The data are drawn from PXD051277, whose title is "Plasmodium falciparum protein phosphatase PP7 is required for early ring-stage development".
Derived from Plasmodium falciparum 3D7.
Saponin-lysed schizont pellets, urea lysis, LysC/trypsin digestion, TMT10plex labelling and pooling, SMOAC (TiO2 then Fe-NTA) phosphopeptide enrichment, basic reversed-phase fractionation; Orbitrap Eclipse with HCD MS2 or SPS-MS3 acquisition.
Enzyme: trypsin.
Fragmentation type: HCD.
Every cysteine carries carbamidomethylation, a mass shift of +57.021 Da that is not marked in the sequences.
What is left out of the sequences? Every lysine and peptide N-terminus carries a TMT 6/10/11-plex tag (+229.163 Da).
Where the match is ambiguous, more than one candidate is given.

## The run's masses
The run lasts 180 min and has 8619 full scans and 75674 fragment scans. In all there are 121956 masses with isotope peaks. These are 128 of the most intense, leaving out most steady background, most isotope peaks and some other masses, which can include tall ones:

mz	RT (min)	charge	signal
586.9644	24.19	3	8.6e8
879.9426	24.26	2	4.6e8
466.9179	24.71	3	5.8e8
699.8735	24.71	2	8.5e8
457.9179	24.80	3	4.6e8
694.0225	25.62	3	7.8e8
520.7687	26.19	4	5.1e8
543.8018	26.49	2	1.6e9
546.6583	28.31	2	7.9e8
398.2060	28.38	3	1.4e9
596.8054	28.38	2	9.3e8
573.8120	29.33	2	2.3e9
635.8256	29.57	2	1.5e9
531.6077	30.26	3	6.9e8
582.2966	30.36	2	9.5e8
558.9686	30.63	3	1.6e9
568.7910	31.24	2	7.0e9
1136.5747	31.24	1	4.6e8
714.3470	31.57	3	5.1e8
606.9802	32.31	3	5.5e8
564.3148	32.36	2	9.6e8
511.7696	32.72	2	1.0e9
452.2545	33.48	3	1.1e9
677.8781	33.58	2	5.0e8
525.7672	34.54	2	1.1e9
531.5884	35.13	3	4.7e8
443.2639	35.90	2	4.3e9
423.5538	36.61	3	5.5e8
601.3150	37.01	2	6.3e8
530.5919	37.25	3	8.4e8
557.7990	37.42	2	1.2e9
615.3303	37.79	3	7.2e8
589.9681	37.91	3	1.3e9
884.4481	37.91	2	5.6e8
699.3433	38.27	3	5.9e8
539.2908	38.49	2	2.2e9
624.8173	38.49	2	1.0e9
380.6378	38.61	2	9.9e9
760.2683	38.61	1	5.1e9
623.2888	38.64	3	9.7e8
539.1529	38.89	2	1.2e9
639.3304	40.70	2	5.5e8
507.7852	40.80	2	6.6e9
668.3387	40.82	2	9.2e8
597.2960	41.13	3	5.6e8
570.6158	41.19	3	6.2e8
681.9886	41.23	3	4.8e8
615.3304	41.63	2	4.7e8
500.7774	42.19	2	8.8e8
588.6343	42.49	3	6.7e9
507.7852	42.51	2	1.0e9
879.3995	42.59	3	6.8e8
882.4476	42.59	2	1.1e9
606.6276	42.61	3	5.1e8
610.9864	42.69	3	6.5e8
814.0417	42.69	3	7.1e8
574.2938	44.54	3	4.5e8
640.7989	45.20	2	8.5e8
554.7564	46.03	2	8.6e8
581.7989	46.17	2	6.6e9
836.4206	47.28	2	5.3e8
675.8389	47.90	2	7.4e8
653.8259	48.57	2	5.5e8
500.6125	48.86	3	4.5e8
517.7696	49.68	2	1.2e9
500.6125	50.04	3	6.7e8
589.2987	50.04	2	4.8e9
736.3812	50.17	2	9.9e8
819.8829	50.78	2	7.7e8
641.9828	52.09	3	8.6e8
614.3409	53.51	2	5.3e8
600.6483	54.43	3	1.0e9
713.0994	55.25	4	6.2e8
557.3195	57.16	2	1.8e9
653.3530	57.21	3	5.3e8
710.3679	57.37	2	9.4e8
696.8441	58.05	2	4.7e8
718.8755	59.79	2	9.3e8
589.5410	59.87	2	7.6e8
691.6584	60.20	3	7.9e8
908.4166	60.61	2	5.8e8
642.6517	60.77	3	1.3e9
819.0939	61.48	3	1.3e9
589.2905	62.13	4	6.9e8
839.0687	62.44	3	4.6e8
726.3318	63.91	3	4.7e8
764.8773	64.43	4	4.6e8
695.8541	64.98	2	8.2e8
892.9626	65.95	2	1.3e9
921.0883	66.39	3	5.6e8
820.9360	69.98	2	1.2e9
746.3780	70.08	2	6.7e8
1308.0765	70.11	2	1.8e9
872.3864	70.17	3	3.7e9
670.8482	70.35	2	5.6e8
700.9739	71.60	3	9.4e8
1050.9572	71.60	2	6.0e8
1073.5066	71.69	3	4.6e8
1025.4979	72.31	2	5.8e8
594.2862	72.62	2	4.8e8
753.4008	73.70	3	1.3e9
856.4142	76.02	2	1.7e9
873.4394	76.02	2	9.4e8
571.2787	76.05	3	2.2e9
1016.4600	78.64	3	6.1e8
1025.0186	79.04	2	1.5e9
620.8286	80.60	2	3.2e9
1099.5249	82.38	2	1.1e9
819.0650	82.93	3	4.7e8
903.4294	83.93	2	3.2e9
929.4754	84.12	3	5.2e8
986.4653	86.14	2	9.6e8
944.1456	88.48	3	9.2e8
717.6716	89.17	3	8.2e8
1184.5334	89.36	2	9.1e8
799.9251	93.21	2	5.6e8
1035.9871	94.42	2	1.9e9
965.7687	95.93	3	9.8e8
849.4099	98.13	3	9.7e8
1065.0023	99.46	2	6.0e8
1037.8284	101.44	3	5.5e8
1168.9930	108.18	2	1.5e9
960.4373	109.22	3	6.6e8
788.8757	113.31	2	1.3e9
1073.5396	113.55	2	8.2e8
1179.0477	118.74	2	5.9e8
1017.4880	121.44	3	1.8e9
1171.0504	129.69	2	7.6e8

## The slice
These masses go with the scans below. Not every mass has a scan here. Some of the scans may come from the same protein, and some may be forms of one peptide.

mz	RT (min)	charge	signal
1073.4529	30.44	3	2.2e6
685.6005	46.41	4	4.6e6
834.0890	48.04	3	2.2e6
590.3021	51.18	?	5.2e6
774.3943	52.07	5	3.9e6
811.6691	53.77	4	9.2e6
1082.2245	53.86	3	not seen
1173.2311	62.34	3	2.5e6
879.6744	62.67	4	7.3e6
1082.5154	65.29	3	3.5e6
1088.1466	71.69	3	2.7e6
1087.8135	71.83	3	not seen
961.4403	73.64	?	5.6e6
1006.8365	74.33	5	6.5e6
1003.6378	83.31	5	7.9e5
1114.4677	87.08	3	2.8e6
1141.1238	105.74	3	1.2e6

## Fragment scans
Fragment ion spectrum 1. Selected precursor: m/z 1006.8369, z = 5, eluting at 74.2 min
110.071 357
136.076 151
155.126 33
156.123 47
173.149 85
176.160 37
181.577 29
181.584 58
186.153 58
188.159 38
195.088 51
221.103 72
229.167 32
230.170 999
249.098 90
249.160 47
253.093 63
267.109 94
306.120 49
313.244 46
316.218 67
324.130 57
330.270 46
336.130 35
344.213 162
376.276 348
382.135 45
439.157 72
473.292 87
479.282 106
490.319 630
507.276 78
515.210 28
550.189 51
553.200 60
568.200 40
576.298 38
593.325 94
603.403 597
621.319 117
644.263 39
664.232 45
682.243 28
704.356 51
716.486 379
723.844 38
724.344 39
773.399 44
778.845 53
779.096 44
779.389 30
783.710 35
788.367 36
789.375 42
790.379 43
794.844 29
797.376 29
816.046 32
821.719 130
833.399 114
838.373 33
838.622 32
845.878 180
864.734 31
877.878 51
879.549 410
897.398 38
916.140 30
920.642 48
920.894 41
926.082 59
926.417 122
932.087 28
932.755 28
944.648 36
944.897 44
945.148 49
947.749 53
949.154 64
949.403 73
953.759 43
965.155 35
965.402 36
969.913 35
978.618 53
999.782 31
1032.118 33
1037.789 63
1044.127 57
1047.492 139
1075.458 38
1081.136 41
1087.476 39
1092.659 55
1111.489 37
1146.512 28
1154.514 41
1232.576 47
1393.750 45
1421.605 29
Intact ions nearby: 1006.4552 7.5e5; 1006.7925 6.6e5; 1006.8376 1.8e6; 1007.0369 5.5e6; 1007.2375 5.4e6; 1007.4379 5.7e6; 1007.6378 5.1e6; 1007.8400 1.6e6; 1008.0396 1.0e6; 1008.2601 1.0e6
Sequences that fit: {"NYNM(+15.99)EVDRNEEDNKGEDES(+79.97)DT(+79.97)HDEHGEDNVYLLNK": "90%"}
From: SCD domain-containing protein (PF3D7_1456500, Q8IKR4)
Ion assignments:
376.28: y_1
490.32: y_2
603.40: y_3
716.49: y_4
879.55: y_5
978.62: y_6
1092.66: y_7
1393.75: y_10
1421.61: y_31^3
344.21: b_1
507.28: b_2
621.32: b_3
897.40: b_5
1111.49: b_7
877.88: b_12^2
473.29: y_2-17
704.36: b_4-64
833.40: b_5-64
1047.49: b_7-64
316.22: a_1
479.28: a_2
593.33: a_3
195.09: int(HG)
249.10: int(EH-18)
253.09: int(HD)
267.11: int(EH)
306.12: int(EHG-18)
324.13: int(EHG)
382.14: int(HDE)
439.16: int(DEHG)
110.07: Imm-H
136.08: Imm-Y
230.17: whole tag

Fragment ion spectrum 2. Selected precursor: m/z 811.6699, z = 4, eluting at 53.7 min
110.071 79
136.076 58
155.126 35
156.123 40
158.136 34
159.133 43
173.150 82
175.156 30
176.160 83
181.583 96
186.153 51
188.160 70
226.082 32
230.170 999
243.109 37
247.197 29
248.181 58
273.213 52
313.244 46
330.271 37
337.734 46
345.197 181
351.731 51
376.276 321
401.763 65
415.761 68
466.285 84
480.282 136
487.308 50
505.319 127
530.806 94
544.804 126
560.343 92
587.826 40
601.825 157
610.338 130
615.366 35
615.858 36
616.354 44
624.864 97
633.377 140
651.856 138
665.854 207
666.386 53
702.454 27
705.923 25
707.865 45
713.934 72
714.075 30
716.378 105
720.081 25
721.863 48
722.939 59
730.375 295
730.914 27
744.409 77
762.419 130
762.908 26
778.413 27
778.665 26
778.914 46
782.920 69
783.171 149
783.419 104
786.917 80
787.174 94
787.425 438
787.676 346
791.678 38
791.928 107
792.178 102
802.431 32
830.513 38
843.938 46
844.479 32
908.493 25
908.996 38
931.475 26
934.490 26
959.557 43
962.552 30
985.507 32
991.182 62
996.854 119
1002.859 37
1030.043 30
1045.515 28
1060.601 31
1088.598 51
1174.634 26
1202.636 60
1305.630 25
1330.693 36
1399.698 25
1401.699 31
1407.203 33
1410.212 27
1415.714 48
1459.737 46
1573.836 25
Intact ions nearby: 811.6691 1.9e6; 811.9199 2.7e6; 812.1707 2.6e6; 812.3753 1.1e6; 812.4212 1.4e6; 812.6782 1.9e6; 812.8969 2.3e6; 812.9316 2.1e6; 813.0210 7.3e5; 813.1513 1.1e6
Sequences that fit: {"DKQEENQELNQT(+79.97)EKEQEK": "99%"}
From: PRE-binding protein (PF3D7_1011800, Q8IJS7)
Ion assignments:
376.28: y_1
505.32: y_2
633.38: y_3
762.42: y_4
560.34: y_5^2
624.86: y_6^2
345.20: b_1
702.45: b_2
351.73: b_2^2
830.51: b_3
415.76: b_3^2
959.56: b_4
480.28: b_4^2
1088.60: b_5
544.80: b_5^2
1202.64: b_6
601.83: b_6^2
1330.69: b_7
665.85: b_7^2
1459.74: b_8
730.38: b_8^2
786.92: b_9^2
843.94: b_10^2
487.31: y_2-18
615.37: y_3-18
616.35: y_3-17
744.41: y_4-18
615.86: y_6-18^2
666.39: y_7-98^2
787.43: y_9-98^2
908.49: y_11-98^2
721.86: b_8-17^2
1060.60: a_5
787.17: parent-98^4
243.11: int(NQ)
230.17: whole tag
909.00: y_11-98^2 isotope

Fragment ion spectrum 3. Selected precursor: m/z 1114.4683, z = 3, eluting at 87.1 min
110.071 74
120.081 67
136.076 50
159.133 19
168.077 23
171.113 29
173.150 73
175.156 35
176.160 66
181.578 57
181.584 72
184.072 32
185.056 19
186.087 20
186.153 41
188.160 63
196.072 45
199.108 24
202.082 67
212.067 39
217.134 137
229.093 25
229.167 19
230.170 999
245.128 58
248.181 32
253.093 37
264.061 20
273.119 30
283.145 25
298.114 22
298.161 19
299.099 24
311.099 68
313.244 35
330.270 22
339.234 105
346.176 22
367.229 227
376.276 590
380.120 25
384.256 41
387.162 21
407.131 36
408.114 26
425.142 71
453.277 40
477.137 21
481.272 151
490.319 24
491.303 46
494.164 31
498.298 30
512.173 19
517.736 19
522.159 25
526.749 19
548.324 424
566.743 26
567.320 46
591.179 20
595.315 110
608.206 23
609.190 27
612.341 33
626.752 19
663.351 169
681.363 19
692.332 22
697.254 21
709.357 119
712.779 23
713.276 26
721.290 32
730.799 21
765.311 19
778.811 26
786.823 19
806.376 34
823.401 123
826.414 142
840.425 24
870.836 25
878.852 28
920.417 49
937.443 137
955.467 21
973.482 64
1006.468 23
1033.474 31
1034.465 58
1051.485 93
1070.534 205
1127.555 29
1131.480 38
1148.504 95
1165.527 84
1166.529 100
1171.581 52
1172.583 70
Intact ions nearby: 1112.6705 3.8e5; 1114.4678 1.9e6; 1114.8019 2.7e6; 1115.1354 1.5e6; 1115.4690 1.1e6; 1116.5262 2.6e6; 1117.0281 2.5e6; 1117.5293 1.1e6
Sequences that fit: {"HNNNNNNNS(+79.97)S(+79.97)GDNSNAITPFYDGDK": "35%", "HNNNNNNNSS(+79.97)GDNS(+79.97)NAITPFYDGDK": "30%", "HNNNNNNNS(+79.97)SGDNS(+79.97)NAITPFYDGDK": "30%"}
The peaks do not settle the modification site.
From: SCD domain-containing protein (PF3D7_1456500, Q8IKR4)
Ion assignments, assuming the first:
376.28: y_1
491.30: y_2
548.32: y_3
663.35: y_4
826.41: y_5
973.48: y_6
1070.53: y_7
1171.58: y_8
367.23: b_1
481.27: b_2
595.32: b_3
298.16: b_3^2
709.36: b_4
823.40: b_5
937.44: b_6
1051.49: b_7
1165.53: b_8
955.47: y_6-18
692.33: b_4-17
346.18: b_4-18^2
806.38: b_5-17
920.42: b_6-17
1033.47: b_7-18
1034.47: b_7-17
517.74: b_7-17^2
1148.50: b_8-17
339.23: a_1
453.28: a_2
567.32: a_3
681.36: a_4
171.11: int(TP-28)
184.07: int(NS-18)
186.09: int(NA)
199.11: int(TP)
202.08: int(NS)
217.13: int(PF-28)
229.09: int(NN)
245.13: int(PF)
273.12: int(SNA)
387.16: int(NSNA)
110.07: Imm-H
120.08: Imm-F
136.08: Imm-Y
230.17: whole tag
1166.53: b_8 isotope
1172.58: y_8 isotope

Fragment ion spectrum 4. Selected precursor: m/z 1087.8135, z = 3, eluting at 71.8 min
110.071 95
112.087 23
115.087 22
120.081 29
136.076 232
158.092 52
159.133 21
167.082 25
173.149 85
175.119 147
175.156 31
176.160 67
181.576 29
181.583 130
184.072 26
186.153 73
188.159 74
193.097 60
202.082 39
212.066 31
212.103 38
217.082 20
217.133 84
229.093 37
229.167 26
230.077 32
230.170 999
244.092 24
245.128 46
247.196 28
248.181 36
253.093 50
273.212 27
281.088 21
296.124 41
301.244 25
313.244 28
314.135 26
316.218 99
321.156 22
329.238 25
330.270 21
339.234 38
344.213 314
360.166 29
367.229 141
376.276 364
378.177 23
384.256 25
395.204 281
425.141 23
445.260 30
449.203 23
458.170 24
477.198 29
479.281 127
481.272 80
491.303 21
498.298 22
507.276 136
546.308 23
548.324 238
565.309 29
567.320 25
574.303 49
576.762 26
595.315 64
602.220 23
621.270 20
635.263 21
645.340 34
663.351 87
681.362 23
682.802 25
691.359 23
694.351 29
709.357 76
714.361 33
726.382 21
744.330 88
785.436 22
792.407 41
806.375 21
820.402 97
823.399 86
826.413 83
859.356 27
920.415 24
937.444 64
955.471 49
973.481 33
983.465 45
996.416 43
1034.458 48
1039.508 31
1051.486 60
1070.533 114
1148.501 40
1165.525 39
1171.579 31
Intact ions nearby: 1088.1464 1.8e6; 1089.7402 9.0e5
Sequences that fit: {"HNNNNNNNSSGDNS(+79.97)NAITPFYDGDK": "30%", "HNNNNNNNS(+79.97)SGDNSNAITPFYDGDK": "25%", "HNNNNNNNSS(+79.97)GDNSNAITPFYDGDK": "25%", "HNNNNNNNSSGDNSNAIT(+79.97)PFYDGDK": "15%"}
The peaks do not settle the modification site.
From: SCD domain-containing protein (PF3D7_1456500, Q8IKR4)
Ion assignments, assuming the first:
376.28: y_1
491.30: y_2
548.32: y_3
663.35: y_4
826.41: y_5
973.48: y_6
1070.53: y_7
1171.58: y_8
367.23: b_1
481.27: b_2
595.32: b_3
709.36: b_4
823.40: b_5
937.44: b_6
1051.49: b_7
1165.53: b_8
645.34: y_4-18
955.47: y_6-18
806.38: b_5-17
920.42: b_6-17
1034.46: b_7-17
1148.50: b_8-17
339.23: a_1
567.32: a_3
681.36: a_4
110.07: Imm-H
120.08: Imm-F
136.08: Imm-Y
230.17: whole tag

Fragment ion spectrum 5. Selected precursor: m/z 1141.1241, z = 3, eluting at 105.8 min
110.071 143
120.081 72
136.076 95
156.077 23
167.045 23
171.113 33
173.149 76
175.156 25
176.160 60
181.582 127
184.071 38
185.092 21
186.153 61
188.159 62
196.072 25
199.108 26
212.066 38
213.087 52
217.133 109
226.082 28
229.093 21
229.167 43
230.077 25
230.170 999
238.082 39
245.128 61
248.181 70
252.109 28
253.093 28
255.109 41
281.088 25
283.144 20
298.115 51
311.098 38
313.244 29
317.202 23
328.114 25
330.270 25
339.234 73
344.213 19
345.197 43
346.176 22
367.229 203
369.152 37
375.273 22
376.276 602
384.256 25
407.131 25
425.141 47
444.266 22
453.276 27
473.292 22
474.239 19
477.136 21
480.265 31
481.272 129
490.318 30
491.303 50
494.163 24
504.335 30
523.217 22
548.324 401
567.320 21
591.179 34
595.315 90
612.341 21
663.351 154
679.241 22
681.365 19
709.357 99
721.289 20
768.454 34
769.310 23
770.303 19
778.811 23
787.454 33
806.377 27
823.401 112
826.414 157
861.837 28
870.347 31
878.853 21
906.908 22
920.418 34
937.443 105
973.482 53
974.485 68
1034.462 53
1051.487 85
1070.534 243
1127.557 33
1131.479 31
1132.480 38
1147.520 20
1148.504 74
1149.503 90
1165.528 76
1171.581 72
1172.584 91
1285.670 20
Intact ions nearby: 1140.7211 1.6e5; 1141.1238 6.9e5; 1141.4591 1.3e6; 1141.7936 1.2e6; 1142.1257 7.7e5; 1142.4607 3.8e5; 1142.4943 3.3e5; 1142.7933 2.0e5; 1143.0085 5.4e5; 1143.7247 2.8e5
Sequences that fit: {"HNNNNNNNS(+79.97)S(+79.97)GDNS(+79.97)NAITPFYDGDK": "75%", "HNNNNNNNS(+79.97)S(+79.97)GDNSNAIT(+79.97)PFYDGDK": "5%", "other": "20%"}
The peaks do not settle the modification site.
From: SCD domain-containing protein (PF3D7_1456500, Q8IKR4), if the peptide is right
Ion assignments, assuming the first:
376.28: y_1
491.30: y_2
548.32: y_3
663.35: y_4
826.41: y_5
973.48: y_6
1070.53: y_7
1171.58: y_8
367.23: b_1
481.27: b_2
595.32: b_3
709.36: b_4
823.40: b_5
937.44: b_6
1051.49: b_7
1165.53: b_8
473.29: y_2-18
346.18: b_4-18^2
806.38: b_5-17
920.42: b_6-17
1034.46: b_7-17
1147.52: b_8-18
1148.50: b_8-17
339.23: a_1
453.28: a_2
567.32: a_3
681.37: a_4
171.11: int(TP-28)
199.11: int(TP)
217.13: int(PF-28)
229.09: int(NN)
230.08: int(DN)
245.13: int(PF)
523.22: int(PFYD)
110.07: Imm-H
120.08: Imm-F
136.08: Imm-Y
230.17: whole tag
1149.50: b_8-17 isotope
1172.58: y_8 isotope

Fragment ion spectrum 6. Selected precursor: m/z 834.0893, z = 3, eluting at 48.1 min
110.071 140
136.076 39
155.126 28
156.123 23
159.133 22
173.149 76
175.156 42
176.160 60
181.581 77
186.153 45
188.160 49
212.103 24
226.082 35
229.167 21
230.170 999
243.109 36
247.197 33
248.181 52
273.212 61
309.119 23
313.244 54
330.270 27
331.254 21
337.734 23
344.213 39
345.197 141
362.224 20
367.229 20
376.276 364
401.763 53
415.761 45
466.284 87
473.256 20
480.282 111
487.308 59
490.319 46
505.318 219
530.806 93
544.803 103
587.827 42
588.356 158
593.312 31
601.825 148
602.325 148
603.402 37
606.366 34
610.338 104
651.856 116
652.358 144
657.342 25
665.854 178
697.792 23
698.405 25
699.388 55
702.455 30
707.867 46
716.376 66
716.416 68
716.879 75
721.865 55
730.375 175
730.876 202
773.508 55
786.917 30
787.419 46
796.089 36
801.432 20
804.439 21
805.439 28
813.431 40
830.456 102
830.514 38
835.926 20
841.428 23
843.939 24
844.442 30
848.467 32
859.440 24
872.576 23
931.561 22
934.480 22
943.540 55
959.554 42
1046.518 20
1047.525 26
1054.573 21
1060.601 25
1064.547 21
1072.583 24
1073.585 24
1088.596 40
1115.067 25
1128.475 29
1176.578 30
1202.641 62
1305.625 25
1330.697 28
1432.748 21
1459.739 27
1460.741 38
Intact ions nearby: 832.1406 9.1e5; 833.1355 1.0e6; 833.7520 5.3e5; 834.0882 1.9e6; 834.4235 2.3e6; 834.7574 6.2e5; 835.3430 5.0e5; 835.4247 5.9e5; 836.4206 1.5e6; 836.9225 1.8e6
Compared with scan 2, the neutral mass is about 743.40 Da lighter. The peaks in common include scan 2's b_7, b_7^2, b_8, b_8^2, b_9^2, b_10^2, y_1 and y_2.
Sequences that fit: {"DKQEENQELNQT(+79.97)EK": "99%"}
From: PRE-binding protein (PF3D7_1011800, Q8IJS7)
Ion assignments:
376.28: y_1
505.32: y_2
345.20: b_1
702.46: b_2
830.51: b_3
415.76: b_3^2
959.55: b_4
480.28: b_4^2
1088.60: b_5
544.80: b_5^2
1202.64: b_6
601.83: b_6^2
1330.70: b_7
665.85: b_7^2
1459.74: b_8
730.38: b_8^2
786.92: b_9^2
843.94: b_10^2
487.31: y_2-18
588.36: y_3-98
716.42: y_4-98
830.46: y_5-98
943.54: y_6-98
1072.58: y_7-98
593.31: b_6-17^2
657.34: b_7-17^2
721.87: b_8-17^2
931.56: a_4
1060.60: a_5
801.43: parent-98^3
230.17: whole tag
602.33: b_6^2 isotope
730.88: b_8^2 isotope
787.42: b_9^2 isotope
844.44: b_10^2 isotope
1073.59: y_7-98 isotope
1460.74: b_8 isotope

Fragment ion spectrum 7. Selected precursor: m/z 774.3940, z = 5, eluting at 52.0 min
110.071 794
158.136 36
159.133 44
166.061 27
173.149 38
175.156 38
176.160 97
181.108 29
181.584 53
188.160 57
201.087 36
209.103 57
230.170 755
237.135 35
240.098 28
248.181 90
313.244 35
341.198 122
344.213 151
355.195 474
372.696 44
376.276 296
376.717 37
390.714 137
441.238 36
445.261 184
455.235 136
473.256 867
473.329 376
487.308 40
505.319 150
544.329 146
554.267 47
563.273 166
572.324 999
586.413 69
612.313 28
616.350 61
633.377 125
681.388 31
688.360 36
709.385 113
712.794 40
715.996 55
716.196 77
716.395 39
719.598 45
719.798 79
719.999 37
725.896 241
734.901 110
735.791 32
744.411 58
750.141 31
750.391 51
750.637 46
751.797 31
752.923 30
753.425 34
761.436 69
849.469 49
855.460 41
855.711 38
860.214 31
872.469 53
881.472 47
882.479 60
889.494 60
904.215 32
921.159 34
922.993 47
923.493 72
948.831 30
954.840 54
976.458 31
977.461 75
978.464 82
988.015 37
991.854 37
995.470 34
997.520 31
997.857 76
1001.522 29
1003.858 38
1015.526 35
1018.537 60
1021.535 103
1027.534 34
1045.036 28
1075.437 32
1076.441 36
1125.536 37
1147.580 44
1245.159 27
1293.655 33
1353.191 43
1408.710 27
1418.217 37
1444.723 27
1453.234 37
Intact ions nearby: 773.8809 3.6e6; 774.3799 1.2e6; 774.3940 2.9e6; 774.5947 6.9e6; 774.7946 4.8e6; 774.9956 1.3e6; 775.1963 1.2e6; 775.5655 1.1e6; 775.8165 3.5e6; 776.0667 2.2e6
Sequences that fit: {"NEVHAETDVTKNET(+79.97)QEKEEQQQEK": "80%", "NEVHAETDVT(+79.97)KNETQEKEEQQQEK": "15%"}
The peaks do not settle the modification site.
From: PRE-binding protein (PF3D7_1011800, Q8IJS7)
Ion assignments, assuming the first:
376.28: y_1
505.32: y_2
633.38: y_3
761.44: y_4
889.49: y_5
1018.54: y_6
1147.58: y_7
752.92: y_8^2
881.47: y_10^2
344.21: b_1
473.26: b_2
572.32: b_3
709.39: b_4
355.20: b_4^2
390.71: b_5^2
455.24: b_6^2
1125.54: b_8
563.27: b_8^2
487.31: y_2-18
616.35: y_3-17
744.41: y_4-17
872.47: y_5-17
922.99: y_11-98^2
554.27: b_8-18^2
445.26: a_2
544.33: a_3
681.39: a_4
181.11: int(HA-28)
201.09: int(AE)
209.10: int(HA)
237.14: int(VH)
110.07: Imm-H
230.17: whole tag
753.43: y_8^2 isotope
923.49: y_11-98^2 isotope

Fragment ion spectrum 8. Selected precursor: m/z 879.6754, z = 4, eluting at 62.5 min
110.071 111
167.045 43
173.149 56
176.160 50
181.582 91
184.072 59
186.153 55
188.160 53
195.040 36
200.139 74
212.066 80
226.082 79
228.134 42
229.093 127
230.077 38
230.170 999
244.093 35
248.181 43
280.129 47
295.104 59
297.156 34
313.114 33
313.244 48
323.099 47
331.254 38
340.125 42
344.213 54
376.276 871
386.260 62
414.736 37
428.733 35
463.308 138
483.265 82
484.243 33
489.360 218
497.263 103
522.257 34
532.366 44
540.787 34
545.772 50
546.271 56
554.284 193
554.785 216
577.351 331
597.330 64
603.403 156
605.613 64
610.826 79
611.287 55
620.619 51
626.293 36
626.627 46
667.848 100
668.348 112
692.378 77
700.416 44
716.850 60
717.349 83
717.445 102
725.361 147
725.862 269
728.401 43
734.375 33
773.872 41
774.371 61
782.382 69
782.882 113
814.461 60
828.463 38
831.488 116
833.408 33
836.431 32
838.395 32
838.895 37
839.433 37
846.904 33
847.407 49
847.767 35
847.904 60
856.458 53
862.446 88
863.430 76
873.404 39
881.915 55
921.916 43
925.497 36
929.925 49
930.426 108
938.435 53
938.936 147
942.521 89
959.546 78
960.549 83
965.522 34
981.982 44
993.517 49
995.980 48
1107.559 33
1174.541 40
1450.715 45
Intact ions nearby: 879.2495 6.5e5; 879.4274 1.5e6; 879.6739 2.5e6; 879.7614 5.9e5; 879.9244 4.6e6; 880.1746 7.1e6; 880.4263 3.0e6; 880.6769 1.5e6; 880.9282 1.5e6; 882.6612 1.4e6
Sequences that fit: {"NRNNQHNLNDNES(+79.97)NLENNIQNNNIK": "99%"}
From: SCD domain-containing protein (PF3D7_1456500, Q8IKR4)
Ion assignments:
376.28: y_1
489.36: y_2
603.40: y_3
717.45: y_4
831.49: y_5
959.55: y_6
344.21: b_1
728.40: b_4
856.46: b_5
428.73: b_5^2
993.52: b_6
497.26: b_6^2
1107.56: b_7
554.28: b_7^2
610.83: b_8^2
667.85: b_9^2
725.36: b_10^2
782.38: b_11^2
846.90: b_12^2
700.42: y_4-17
814.46: y_5-17
942.52: y_6-17
597.33: b_3-17
839.43: b_5-17
545.77: b_7-17^2
716.85: b_10-17^2
773.87: b_11-17^2
838.40: b_12-17^2
938.44: b_14-98^2
828.46: a_5
965.52: a_6
110.07: Imm-H
230.17: whole tag
546.27: b_7-17^2 isotope
554.79: b_7^2 isotope
668.35: b_9^2 isotope
717.35: b_10-17^2 isotope
774.37: b_11-17^2 isotope
782.88: b_11^2 isotope
838.90: b_12-17^2 isotope
847.41: b_12^2 isotope
847.90: b_12^2 2nd isotope
960.55: y_6 isotope

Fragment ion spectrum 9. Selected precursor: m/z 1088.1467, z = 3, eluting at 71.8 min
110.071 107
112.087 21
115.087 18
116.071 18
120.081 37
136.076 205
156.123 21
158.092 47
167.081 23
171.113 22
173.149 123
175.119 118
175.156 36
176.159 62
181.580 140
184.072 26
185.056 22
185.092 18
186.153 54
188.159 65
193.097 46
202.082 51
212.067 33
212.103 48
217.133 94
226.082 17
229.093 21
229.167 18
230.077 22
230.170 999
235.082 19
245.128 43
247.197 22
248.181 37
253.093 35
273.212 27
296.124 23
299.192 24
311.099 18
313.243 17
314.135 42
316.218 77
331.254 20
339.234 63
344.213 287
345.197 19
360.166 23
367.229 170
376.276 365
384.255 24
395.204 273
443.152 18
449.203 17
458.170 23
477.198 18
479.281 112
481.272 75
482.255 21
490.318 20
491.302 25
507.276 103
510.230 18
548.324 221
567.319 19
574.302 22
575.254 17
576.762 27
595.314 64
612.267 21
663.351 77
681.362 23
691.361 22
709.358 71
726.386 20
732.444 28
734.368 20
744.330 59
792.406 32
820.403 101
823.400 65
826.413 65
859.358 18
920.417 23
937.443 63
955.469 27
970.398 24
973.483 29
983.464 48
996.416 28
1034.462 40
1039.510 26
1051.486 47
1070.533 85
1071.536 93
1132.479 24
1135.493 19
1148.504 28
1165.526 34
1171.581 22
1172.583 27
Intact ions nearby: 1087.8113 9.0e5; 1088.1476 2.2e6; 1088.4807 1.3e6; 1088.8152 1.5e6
Sequences that fit: {"HNNNNNNNSSGDNS(+79.97)NAITPFYDGDK as its M+1 isotope": "30%", "HNNNNNNNS(+79.97)SGDNSNAITPFYDGDK as its M+1 isotope": "25%", "HNNNNNNNSS(+79.97)GDNSNAITPFYDGDK as its M+1 isotope": "25%", "HNNNNNNNSSGDNSNAIT(+79.97)PFYDGDK as its M+1 isotope": "10%"}
The peaks do not settle the modification site.
From: SCD domain-containing protein (PF3D7_1456500, Q8IKR4)
Ion assignments, assuming the first:
376.28: y_1
491.30: y_2
548.32: y_3
663.35: y_4
826.41: y_5
973.48: y_6
1070.53: y_7
1171.58: y_8
367.23: b_1
481.27: b_2
595.31: b_3
709.36: b_4
823.40: b_5
937.44: b_6
1051.49: b_7
1165.53: b_8
955.47: y_6-18
920.42: b_6-17
1034.46: b_7-17
1148.50: b_8-17
339.23: a_1
567.32: a_3
681.36: a_4
110.07: Imm-H
120.08: Imm-F
136.08: Imm-Y
230.17: whole tag
1071.54: y_7 isotope
1172.58: y_8 isotope

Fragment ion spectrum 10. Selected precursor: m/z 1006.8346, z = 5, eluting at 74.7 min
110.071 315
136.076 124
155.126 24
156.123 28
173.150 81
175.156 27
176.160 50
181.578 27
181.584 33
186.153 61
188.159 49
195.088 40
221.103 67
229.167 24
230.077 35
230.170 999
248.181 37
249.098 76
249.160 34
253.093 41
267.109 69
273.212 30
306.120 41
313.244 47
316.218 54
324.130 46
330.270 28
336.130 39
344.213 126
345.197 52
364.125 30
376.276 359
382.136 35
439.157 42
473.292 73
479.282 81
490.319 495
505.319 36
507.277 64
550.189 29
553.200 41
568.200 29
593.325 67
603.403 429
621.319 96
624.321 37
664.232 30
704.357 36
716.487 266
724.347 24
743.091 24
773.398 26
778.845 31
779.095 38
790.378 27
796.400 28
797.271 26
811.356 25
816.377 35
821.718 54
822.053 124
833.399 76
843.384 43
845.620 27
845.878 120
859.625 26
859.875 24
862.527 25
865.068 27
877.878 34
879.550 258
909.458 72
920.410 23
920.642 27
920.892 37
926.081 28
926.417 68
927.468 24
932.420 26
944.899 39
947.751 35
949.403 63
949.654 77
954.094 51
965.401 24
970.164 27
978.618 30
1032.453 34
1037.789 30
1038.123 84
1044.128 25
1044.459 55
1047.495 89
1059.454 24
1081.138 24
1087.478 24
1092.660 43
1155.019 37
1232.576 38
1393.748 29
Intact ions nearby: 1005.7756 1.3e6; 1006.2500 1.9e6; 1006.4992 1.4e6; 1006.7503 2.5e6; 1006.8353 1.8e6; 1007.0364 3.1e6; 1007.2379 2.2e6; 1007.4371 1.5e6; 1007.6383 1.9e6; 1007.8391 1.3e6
Same precursor as scan 1. Recurring here: that scan's y_1, y_2, y_3, y_4, y_5, y_6, y_7 and y_10.
Sequences that fit: {"NYNM(+15.99)EVDRNEEDNKGEDES(+79.97)DT(+79.97)HDEHGEDNVYLLNK": "90%"}
From: SCD domain-containing protein (PF3D7_1456500, Q8IKR4)
Ion assignments:
376.28: y_1
490.32: y_2
603.40: y_3
716.49: y_4
879.55: y_5
978.62: y_6
1092.66: y_7
1393.75: y_10
344.21: b_1
507.28: b_2
621.32: b_3
877.88: b_12^2
473.29: y_2-17
862.53: y_5-17
704.36: b_4-64
833.40: b_5-64
1047.50: b_7-64
811.36: b_11-18^2
316.22: a_1
479.28: a_2
593.33: a_3
195.09: int(HG)
230.08: int(DN)
249.10: int(EH-18)
253.09: int(HD)
267.11: int(EH)
306.12: int(EHG-18)
324.13: int(EHG)
364.13: int(HDE-18)
382.14: int(HDE)
439.16: int(DEHG)
110.07: Imm-H
136.08: Imm-Y
230.17: whole tag

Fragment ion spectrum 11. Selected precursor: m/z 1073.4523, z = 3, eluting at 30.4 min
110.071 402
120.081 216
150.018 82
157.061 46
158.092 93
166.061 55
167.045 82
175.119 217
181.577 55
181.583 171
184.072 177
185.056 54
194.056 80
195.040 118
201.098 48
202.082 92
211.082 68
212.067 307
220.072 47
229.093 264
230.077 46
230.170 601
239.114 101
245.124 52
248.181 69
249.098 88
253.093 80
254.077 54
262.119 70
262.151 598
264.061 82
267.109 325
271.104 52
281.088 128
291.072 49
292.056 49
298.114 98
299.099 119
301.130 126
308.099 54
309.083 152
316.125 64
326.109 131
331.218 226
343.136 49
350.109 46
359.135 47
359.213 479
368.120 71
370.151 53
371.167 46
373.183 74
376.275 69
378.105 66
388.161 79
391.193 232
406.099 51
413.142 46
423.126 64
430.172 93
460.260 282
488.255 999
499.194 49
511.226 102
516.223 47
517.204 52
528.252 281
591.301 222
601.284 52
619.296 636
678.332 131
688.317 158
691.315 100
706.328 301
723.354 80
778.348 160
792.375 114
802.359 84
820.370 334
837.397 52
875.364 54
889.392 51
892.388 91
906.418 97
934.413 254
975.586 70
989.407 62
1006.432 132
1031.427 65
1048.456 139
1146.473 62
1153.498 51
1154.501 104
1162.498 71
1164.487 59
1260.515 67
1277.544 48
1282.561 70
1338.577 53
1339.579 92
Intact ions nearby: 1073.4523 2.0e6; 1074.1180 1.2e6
Sequences that fit: {"EEMSNNNNNNNSSSNGGAFNNSYHESR as its M+1 isotope": "85%", "EEMSNNNNNNNSSSN(+0.98)GGAFNNSYHESR": "5%"}
Either deamidation, or the instrument picked a heavier isotope.
From: PRE-binding protein (PF3D7_1011800, Q8IJS7)
Ion assignments, assuming the first:
175.12: y_1
262.15: y_2
391.19: y_3
528.25: y_4
691.32: y_5
778.35: y_6
892.39: y_7
1006.43: y_8
1153.50: y_9
1338.58: y_12
359.21: b_1
488.26: b_2
619.30: b_3
706.33: b_4
820.37: b_5
934.41: b_6
1048.46: b_7
1162.50: b_8
158.09: y_1-17
245.12: y_2-17
373.18: y_3-18
511.23: y_4-17
875.36: y_7-17
989.41: y_8-17
601.28: b_3-18
688.32: b_4-18
802.36: b_5-18
1031.43: b_7-17
331.22: a_1
460.26: a_2
591.30: a_3
678.33: a_4
792.38: a_5
906.42: a_6
184.07: int(SN-18)
201.10: int(NN-28)
202.08: int(SN)
229.09: int(NN)
239.11: int(HE-28)
249.10: int(HE-18)
262.12: int(FN)
267.11: int(HE)
298.11: int(SNN-18)
301.13: int(YH)
316.13: int(SNN)
343.14: int(NNN)
370.15: int(SYH-18)
388.16: int(SYH)
430.17: int(YHE)
517.20: int(SYHE)
110.07: Imm-H
120.08: Imm-F
230.17: whole tag
1154.50: y_9 isotope
1339.58: y_12 isotope

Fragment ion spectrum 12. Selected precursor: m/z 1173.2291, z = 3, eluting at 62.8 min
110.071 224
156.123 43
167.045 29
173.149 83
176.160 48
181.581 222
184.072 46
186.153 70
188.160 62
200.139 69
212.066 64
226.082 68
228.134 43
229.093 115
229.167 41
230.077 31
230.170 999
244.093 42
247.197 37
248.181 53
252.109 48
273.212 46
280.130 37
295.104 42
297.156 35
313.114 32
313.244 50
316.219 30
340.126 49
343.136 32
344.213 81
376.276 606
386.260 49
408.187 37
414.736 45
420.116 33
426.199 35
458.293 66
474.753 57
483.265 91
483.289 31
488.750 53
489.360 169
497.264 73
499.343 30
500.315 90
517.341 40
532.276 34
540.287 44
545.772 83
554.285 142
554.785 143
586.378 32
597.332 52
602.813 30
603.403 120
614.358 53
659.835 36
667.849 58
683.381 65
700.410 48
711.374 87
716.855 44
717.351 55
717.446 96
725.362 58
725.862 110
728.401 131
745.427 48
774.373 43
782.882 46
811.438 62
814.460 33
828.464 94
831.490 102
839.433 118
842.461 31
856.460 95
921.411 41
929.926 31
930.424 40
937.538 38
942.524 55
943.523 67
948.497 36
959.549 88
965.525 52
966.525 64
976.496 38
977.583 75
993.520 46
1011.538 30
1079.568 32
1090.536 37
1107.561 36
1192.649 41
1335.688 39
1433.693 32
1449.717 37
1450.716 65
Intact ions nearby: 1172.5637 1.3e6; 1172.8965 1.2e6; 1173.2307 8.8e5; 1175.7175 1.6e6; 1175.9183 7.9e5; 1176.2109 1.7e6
Sequences that fit: {"NRNNQHNLNDN(+0.98)ES(+79.97)NLENNIQNNNIK as its M+1 isotope": "40%", "NRNNQHNLNDNES(+79.97)NLENNIQNNNIK as its M+2 isotope": "25%", "NRNNQHNLNDNES(+79.97)NLEN(+0.98)NIQNNNIK as its M+1 isotope": "5%", "NRNNQHNLNDNES(+79.97)N(+0.98)LENNIQNNNIK as its M+1 isotope": "5%", "other": "25%"}
Either deamidation, or the instrument picked a heavier isotope.
From: SCD domain-containing protein (PF3D7_1456500, Q8IKR4)
Ion assignments, assuming the first:
376.28: y_1
489.36: y_2
603.40: y_3
717.45: y_4
831.49: y_5
959.55: y_6
344.21: b_1
500.32: b_2
614.36: b_3
728.40: b_4
856.46: b_5
993.52: b_6
497.26: b_6^2
1107.56: b_7
554.29: b_7^2
667.85: b_9^2
1449.72: b_10
725.36: b_10^2
782.88: b_11^2
586.38: y_3-17
814.46: y_5-17
942.52: y_6-17
483.29: b_2-17
597.33: b_3-17
711.37: b_4-17
839.43: b_5-17
976.50: b_6-17
488.75: b_6-17^2
1090.54: b_7-17
545.77: b_7-17^2
716.86: b_10-17^2
316.22: a_1
700.41: a_4
828.46: a_5
965.53: a_6
1079.57: a_7
200.14: int(NL-28)
226.08: int(EN-18)
228.13: int(NL)
229.09: int(NN)
230.08: int(ND)
244.09: int(EN)
252.11: int(HN)
343.14: int(NNN)
110.07: Imm-H
230.17: whole tag
554.79: b_7^2 isotope
717.35: b_10-17^2 isotope
725.86: b_10^2 isotope
943.52: y_6-17 isotope
966.53: a_6 isotope
1450.72: b_10 isotope

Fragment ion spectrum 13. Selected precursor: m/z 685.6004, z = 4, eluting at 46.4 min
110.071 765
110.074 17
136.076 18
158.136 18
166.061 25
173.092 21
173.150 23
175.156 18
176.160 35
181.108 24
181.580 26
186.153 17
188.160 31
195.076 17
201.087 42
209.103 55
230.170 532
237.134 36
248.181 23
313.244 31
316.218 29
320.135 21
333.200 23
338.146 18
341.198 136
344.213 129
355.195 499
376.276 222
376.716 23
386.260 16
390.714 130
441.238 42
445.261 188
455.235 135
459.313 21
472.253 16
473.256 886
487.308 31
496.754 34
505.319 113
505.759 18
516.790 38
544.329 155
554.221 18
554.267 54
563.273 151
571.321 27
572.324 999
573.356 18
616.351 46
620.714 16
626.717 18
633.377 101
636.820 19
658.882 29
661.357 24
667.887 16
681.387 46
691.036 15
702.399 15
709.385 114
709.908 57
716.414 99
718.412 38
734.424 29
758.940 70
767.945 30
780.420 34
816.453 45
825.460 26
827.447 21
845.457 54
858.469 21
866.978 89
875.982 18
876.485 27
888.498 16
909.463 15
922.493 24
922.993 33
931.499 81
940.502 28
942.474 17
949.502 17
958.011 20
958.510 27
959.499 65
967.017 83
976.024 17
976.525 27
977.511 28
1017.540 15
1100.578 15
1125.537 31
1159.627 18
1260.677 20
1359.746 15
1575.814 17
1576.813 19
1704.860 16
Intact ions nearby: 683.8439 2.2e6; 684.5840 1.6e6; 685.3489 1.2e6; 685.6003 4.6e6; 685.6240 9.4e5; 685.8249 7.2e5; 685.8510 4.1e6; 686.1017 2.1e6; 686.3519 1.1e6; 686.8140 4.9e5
Sequences that fit: {"NEVHAETDVT(+79.97)KNETQEK": "60%", "NEVHAET(+79.97)DVTKNETQEK": "35%", "NEVHAETDVTKNET(+79.97)QEK": "5%"}
The peaks do not settle the modification site.
From: PRE-binding protein (PF3D7_1011800, Q8IJS7)
Ion assignments, assuming the first:
376.28: y_1
505.32: y_2
633.38: y_3
734.42: y_4
977.51: y_6
667.89: y_7^2
344.21: b_1
473.26: b_2
572.32: b_3
709.39: b_4
355.20: b_4^2
780.42: b_5
390.71: b_5^2
909.46: b_6
455.24: b_6^2
505.76: b_7^2
1125.54: b_8
563.27: b_8^2
487.31: y_2-18
616.35: y_3-17
716.41: y_4-18
845.46: y_5-18
959.50: y_6-18
658.88: y_7-18^2
758.94: y_9-98^2
816.45: y_10-98^2
866.98: y_11-98^2
931.50: y_12-98^2
967.02: y_13-98^2
496.75: b_7-18^2
554.27: b_8-18^2
316.22: a_1
445.26: a_2
544.33: a_3
681.39: a_4
173.09: int(AE-28)
181.11: int(HA-28)
201.09: int(AE)
209.10: int(HA)
237.13: int(VH)
320.14: int(HAE-18)
338.15: int(HAE)
702.40: int(KNET)
110.07: Imm-H
230.17: whole tag

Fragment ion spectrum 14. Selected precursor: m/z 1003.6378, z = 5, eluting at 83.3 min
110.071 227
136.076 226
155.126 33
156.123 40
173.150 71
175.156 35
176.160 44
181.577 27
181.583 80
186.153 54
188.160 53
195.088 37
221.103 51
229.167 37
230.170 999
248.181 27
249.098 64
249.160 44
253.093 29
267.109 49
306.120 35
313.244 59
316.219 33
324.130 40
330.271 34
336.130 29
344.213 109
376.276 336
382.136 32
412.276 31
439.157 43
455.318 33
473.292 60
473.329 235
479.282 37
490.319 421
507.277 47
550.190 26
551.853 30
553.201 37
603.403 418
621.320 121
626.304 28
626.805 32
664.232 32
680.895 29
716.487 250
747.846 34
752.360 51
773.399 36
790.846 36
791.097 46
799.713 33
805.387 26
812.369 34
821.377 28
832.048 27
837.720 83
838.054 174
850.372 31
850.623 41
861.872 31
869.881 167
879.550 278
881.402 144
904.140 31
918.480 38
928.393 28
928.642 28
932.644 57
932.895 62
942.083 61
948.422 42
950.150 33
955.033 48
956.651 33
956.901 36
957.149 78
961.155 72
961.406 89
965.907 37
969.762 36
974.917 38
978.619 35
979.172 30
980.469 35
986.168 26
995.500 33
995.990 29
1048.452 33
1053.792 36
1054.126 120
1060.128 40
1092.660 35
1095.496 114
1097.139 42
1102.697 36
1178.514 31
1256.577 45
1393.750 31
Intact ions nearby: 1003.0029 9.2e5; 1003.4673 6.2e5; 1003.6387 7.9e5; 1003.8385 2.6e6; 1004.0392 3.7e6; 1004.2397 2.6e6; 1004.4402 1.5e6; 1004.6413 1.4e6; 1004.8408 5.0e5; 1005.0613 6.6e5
Compared with scan 10, this peptide measures about 15.98 Da lighter. Shared peaks include that scan's y_1, y_2, y_3, y_4, y_5, y_6, y_7 and y_10. Shifted by that mass, divided by the ion's charge: scan 10's b_12^2 to 869.88.
Sequences that fit: {"NYNMEVDRNEEDNKGEDES(+79.97)DT(+79.97)HDEHGEDNVYLLNK": "99%"}
From: SCD domain-containing protein (PF3D7_1456500, Q8IKR4)
Ion assignments:
376.28: y_1
490.32: y_2
603.40: y_3
716.49: y_4
879.55: y_5
978.62: y_6
1092.66: y_7
1393.75: y_10
344.21: b_1
507.28: b_2
621.32: b_3
752.36: b_4
881.40: b_5
980.47: b_6
1095.50: b_7
626.30: b_8^2
747.85: b_10^2
812.37: b_11^2
869.88: b_12^2
837.72: b_17^3
473.29: y_2-17
316.22: a_1
479.28: a_2
195.09: int(HG)
249.10: int(EH-18)
253.09: int(HD)
267.11: int(EH)
306.12: int(EHG-18)
324.13: int(EHG)
382.14: int(HDE)
439.16: int(DEHG)
110.07: Imm-H
136.08: Imm-Y
230.17: whole tag
626.81: b_8^2 isotope
838.05: b_17^3 isotope

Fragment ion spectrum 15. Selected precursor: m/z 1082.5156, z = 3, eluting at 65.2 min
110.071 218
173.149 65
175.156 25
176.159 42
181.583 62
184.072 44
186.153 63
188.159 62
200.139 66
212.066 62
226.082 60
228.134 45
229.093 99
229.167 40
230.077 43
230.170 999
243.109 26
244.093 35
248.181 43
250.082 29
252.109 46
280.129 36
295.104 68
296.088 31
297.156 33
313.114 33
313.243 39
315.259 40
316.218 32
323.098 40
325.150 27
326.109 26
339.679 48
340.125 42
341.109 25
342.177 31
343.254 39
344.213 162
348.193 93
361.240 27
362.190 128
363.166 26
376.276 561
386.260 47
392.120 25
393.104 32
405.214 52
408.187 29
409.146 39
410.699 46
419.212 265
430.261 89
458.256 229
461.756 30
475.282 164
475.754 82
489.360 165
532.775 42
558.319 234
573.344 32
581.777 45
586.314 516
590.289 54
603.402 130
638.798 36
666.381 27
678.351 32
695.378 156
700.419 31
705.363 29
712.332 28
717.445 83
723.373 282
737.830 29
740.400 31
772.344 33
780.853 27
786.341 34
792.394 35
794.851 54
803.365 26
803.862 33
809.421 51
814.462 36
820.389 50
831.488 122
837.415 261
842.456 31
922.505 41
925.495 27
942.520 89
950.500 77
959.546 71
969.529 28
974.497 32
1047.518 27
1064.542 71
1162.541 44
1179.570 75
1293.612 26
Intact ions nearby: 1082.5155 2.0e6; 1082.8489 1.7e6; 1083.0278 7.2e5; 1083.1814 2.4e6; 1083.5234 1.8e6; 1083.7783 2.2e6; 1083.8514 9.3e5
Compared with scan 8, the neutral mass is about 270.15 Da lighter. Shared peaks include that scan's b_1, y_1, y_2, y_3, y_4, y_5 and y_6. Shifted by that mass, divided by the ion's charge: scan 8's b_4 to 458.26 (b_2 here), b_5 to 586.31 (b_3 here), b_6 to 723.37 (b_4 here), b_6^2 to 362.19 (b_4^2 here), b_7 to 837.42 (b_5 here).
Sequences that fit: {"NNQHNLNDNES(+79.97)NLENNIQNNNIK": "99%"}
From: SCD domain-containing protein (PF3D7_1456500, Q8IKR4)
Ion assignments:
376.28: y_1
489.36: y_2
603.40: y_3
717.45: y_4
831.49: y_5
959.55: y_6
344.21: b_1
458.26: b_2
586.31: b_3
723.37: b_4
362.19: b_4^2
837.42: b_5
419.21: b_5^2
950.50: b_6
475.75: b_6^2
1064.54: b_7
532.78: b_7^2
1179.57: b_8
590.29: b_8^2
1293.61: b_9
700.42: y_4-17
814.46: y_5-17
942.52: y_6-17
705.36: b_4-18
820.39: b_5-17
410.70: b_5-17^2
1047.52: b_7-17
1162.54: b_8-17
581.78: b_8-17^2
638.80: b_9-17^2
803.37: b_12-98^2
316.22: a_1
430.26: a_2
558.32: a_3
695.38: a_4
809.42: a_5
922.51: a_6
200.14: int(NL-28)
226.08: int(NE-18)
228.13: int(NL)
229.09: int(NN)
230.08: int(ND)
243.11: int(NQ)
244.09: int(NE)
252.11: int(HN)
342.18: int(NLN)
110.07: Imm-H
230.17: whole tag
803.86: b_12-98^2 isotope

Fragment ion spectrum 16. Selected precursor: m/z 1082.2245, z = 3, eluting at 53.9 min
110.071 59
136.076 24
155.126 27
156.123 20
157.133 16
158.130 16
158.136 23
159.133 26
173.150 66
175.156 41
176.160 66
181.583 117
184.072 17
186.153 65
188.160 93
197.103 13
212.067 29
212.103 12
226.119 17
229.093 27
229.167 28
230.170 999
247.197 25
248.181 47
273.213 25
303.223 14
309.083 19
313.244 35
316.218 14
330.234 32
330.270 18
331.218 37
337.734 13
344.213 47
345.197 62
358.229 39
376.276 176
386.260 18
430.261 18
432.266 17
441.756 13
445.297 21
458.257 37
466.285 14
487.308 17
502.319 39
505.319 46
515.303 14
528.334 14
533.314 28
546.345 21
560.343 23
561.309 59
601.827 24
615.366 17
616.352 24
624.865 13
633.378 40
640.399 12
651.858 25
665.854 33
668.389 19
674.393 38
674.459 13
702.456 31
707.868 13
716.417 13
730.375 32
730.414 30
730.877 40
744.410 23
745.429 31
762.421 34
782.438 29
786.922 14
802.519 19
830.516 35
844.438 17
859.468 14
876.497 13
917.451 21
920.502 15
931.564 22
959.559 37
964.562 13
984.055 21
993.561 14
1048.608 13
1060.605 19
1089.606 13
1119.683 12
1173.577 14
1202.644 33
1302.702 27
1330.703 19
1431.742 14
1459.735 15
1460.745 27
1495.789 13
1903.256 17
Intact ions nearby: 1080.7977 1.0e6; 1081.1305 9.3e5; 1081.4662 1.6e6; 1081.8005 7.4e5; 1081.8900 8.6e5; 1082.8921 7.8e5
Sequences that fit: {"DKQEENQELNQT(+79.97)EKEQEK as its M+1 isotope": "95%"}
From: PRE-binding protein (PF3D7_1011800, Q8IJS7)
Ion assignments:
376.28: y_1
505.32: y_2
633.38: y_3
762.42: y_4
1119.68: y_5
560.34: y_5^2
624.87: y_6^2
345.20: b_1
702.46: b_2
830.52: b_3
959.56: b_4
1202.64: b_6
601.83: b_6^2
1330.70: b_7
665.85: b_7^2
1459.74: b_8
730.38: b_8^2
786.92: b_9^2
487.31: y_2-18
615.37: y_3-18
616.35: y_3-17
744.41: y_4-18
730.41: y_8-98^2
674.46: a_2
802.52: a_3
931.56: a_4
1302.70: a_7
1431.74: a_8
230.17: whole tag
730.88: b_8^2 isotope
1460.75: b_8 isotope

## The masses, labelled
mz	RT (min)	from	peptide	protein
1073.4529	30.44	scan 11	EEMSNNNNNNNSSSNGGAFNNSYHESR as its M+1 isotope	PRE-binding protein (Q8IJS7)
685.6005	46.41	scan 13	NEVHAETDVT(+79.97)KNETQEK (site uncertain)	PRE-binding protein (Q8IJS7)
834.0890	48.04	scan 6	DKQEENQELNQT(+79.97)EK	PRE-binding protein (Q8IJS7)
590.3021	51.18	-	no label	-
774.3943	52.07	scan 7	NEVHAETDVTKNET(+79.97)QEKEEQQQEK (site uncertain)	PRE-binding protein (Q8IJS7)
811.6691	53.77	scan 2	DKQEENQELNQT(+79.97)EKEQEK	PRE-binding protein (Q8IJS7)
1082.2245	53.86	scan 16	DKQEENQELNQT(+79.97)EKEQEK as its M+1 isotope	PRE-binding protein (Q8IJS7)
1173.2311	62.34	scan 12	NRNNQHNLNDN(+0.98)ES(+79.97)NLENNIQNNNIK as its M+1 isotope (uncertain)	SCD domain-containing protein (Q8IKR4)
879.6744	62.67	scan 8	NRNNQHNLNDNES(+79.97)NLENNIQNNNIK	SCD domain-containing protein (Q8IKR4)
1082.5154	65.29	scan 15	NNQHNLNDNES(+79.97)NLENNIQNNNIK	SCD domain-containing protein (Q8IKR4)
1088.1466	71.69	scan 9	HNNNNNNNSSGDNS(+79.97)NAITPFYDGDK as its M+1 isotope (site uncertain)	SCD domain-containing protein (Q8IKR4)
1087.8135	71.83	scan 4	HNNNNNNNSSGDNS(+79.97)NAITPFYDGDK (site uncertain)	SCD domain-containing protein (Q8IKR4)
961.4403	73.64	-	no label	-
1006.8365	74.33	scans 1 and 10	NYNM(+15.99)EVDRNEEDNKGEDES(+79.97)DT(+79.97)HDEHGEDNVYLLNK	SCD domain-containing protein (Q8IKR4)
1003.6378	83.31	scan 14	NYNMEVDRNEEDNKGEDES(+79.97)DT(+79.97)HDEHGEDNVYLLNK	SCD domain-containing protein (Q8IKR4)
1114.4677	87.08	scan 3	HNNNNNNNS(+79.97)S(+79.97)GDNSNAITPFYDGDK (site uncertain)	SCD domain-containing protein (Q8IKR4)
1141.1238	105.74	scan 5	HNNNNNNNS(+79.97)S(+79.97)GDNS(+79.97)NAITPFYDGDK (uncertain)	SCD domain-containing protein (Q8IKR4), if the peptide is right

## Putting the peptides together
- Scans 1, 3, 4, 8, 9, 10, 12, 14 and 15: 4 peptides of SCD domain-containing protein (PF3D7_1456500, Q8IKR4). These scans cover residues 114-138, 1263-1297 and 1614-1638 of its 2391 residues. Scan 5 may belong here too.
- Scans 2, 6, 7, 11, 13 and 16: 5 peptides of PRE-binding protein (PF3D7_1011800, Q8IJS7). These scans cover residues 944-970, 1071-1094 and 1097-1114 of its 1139 residues.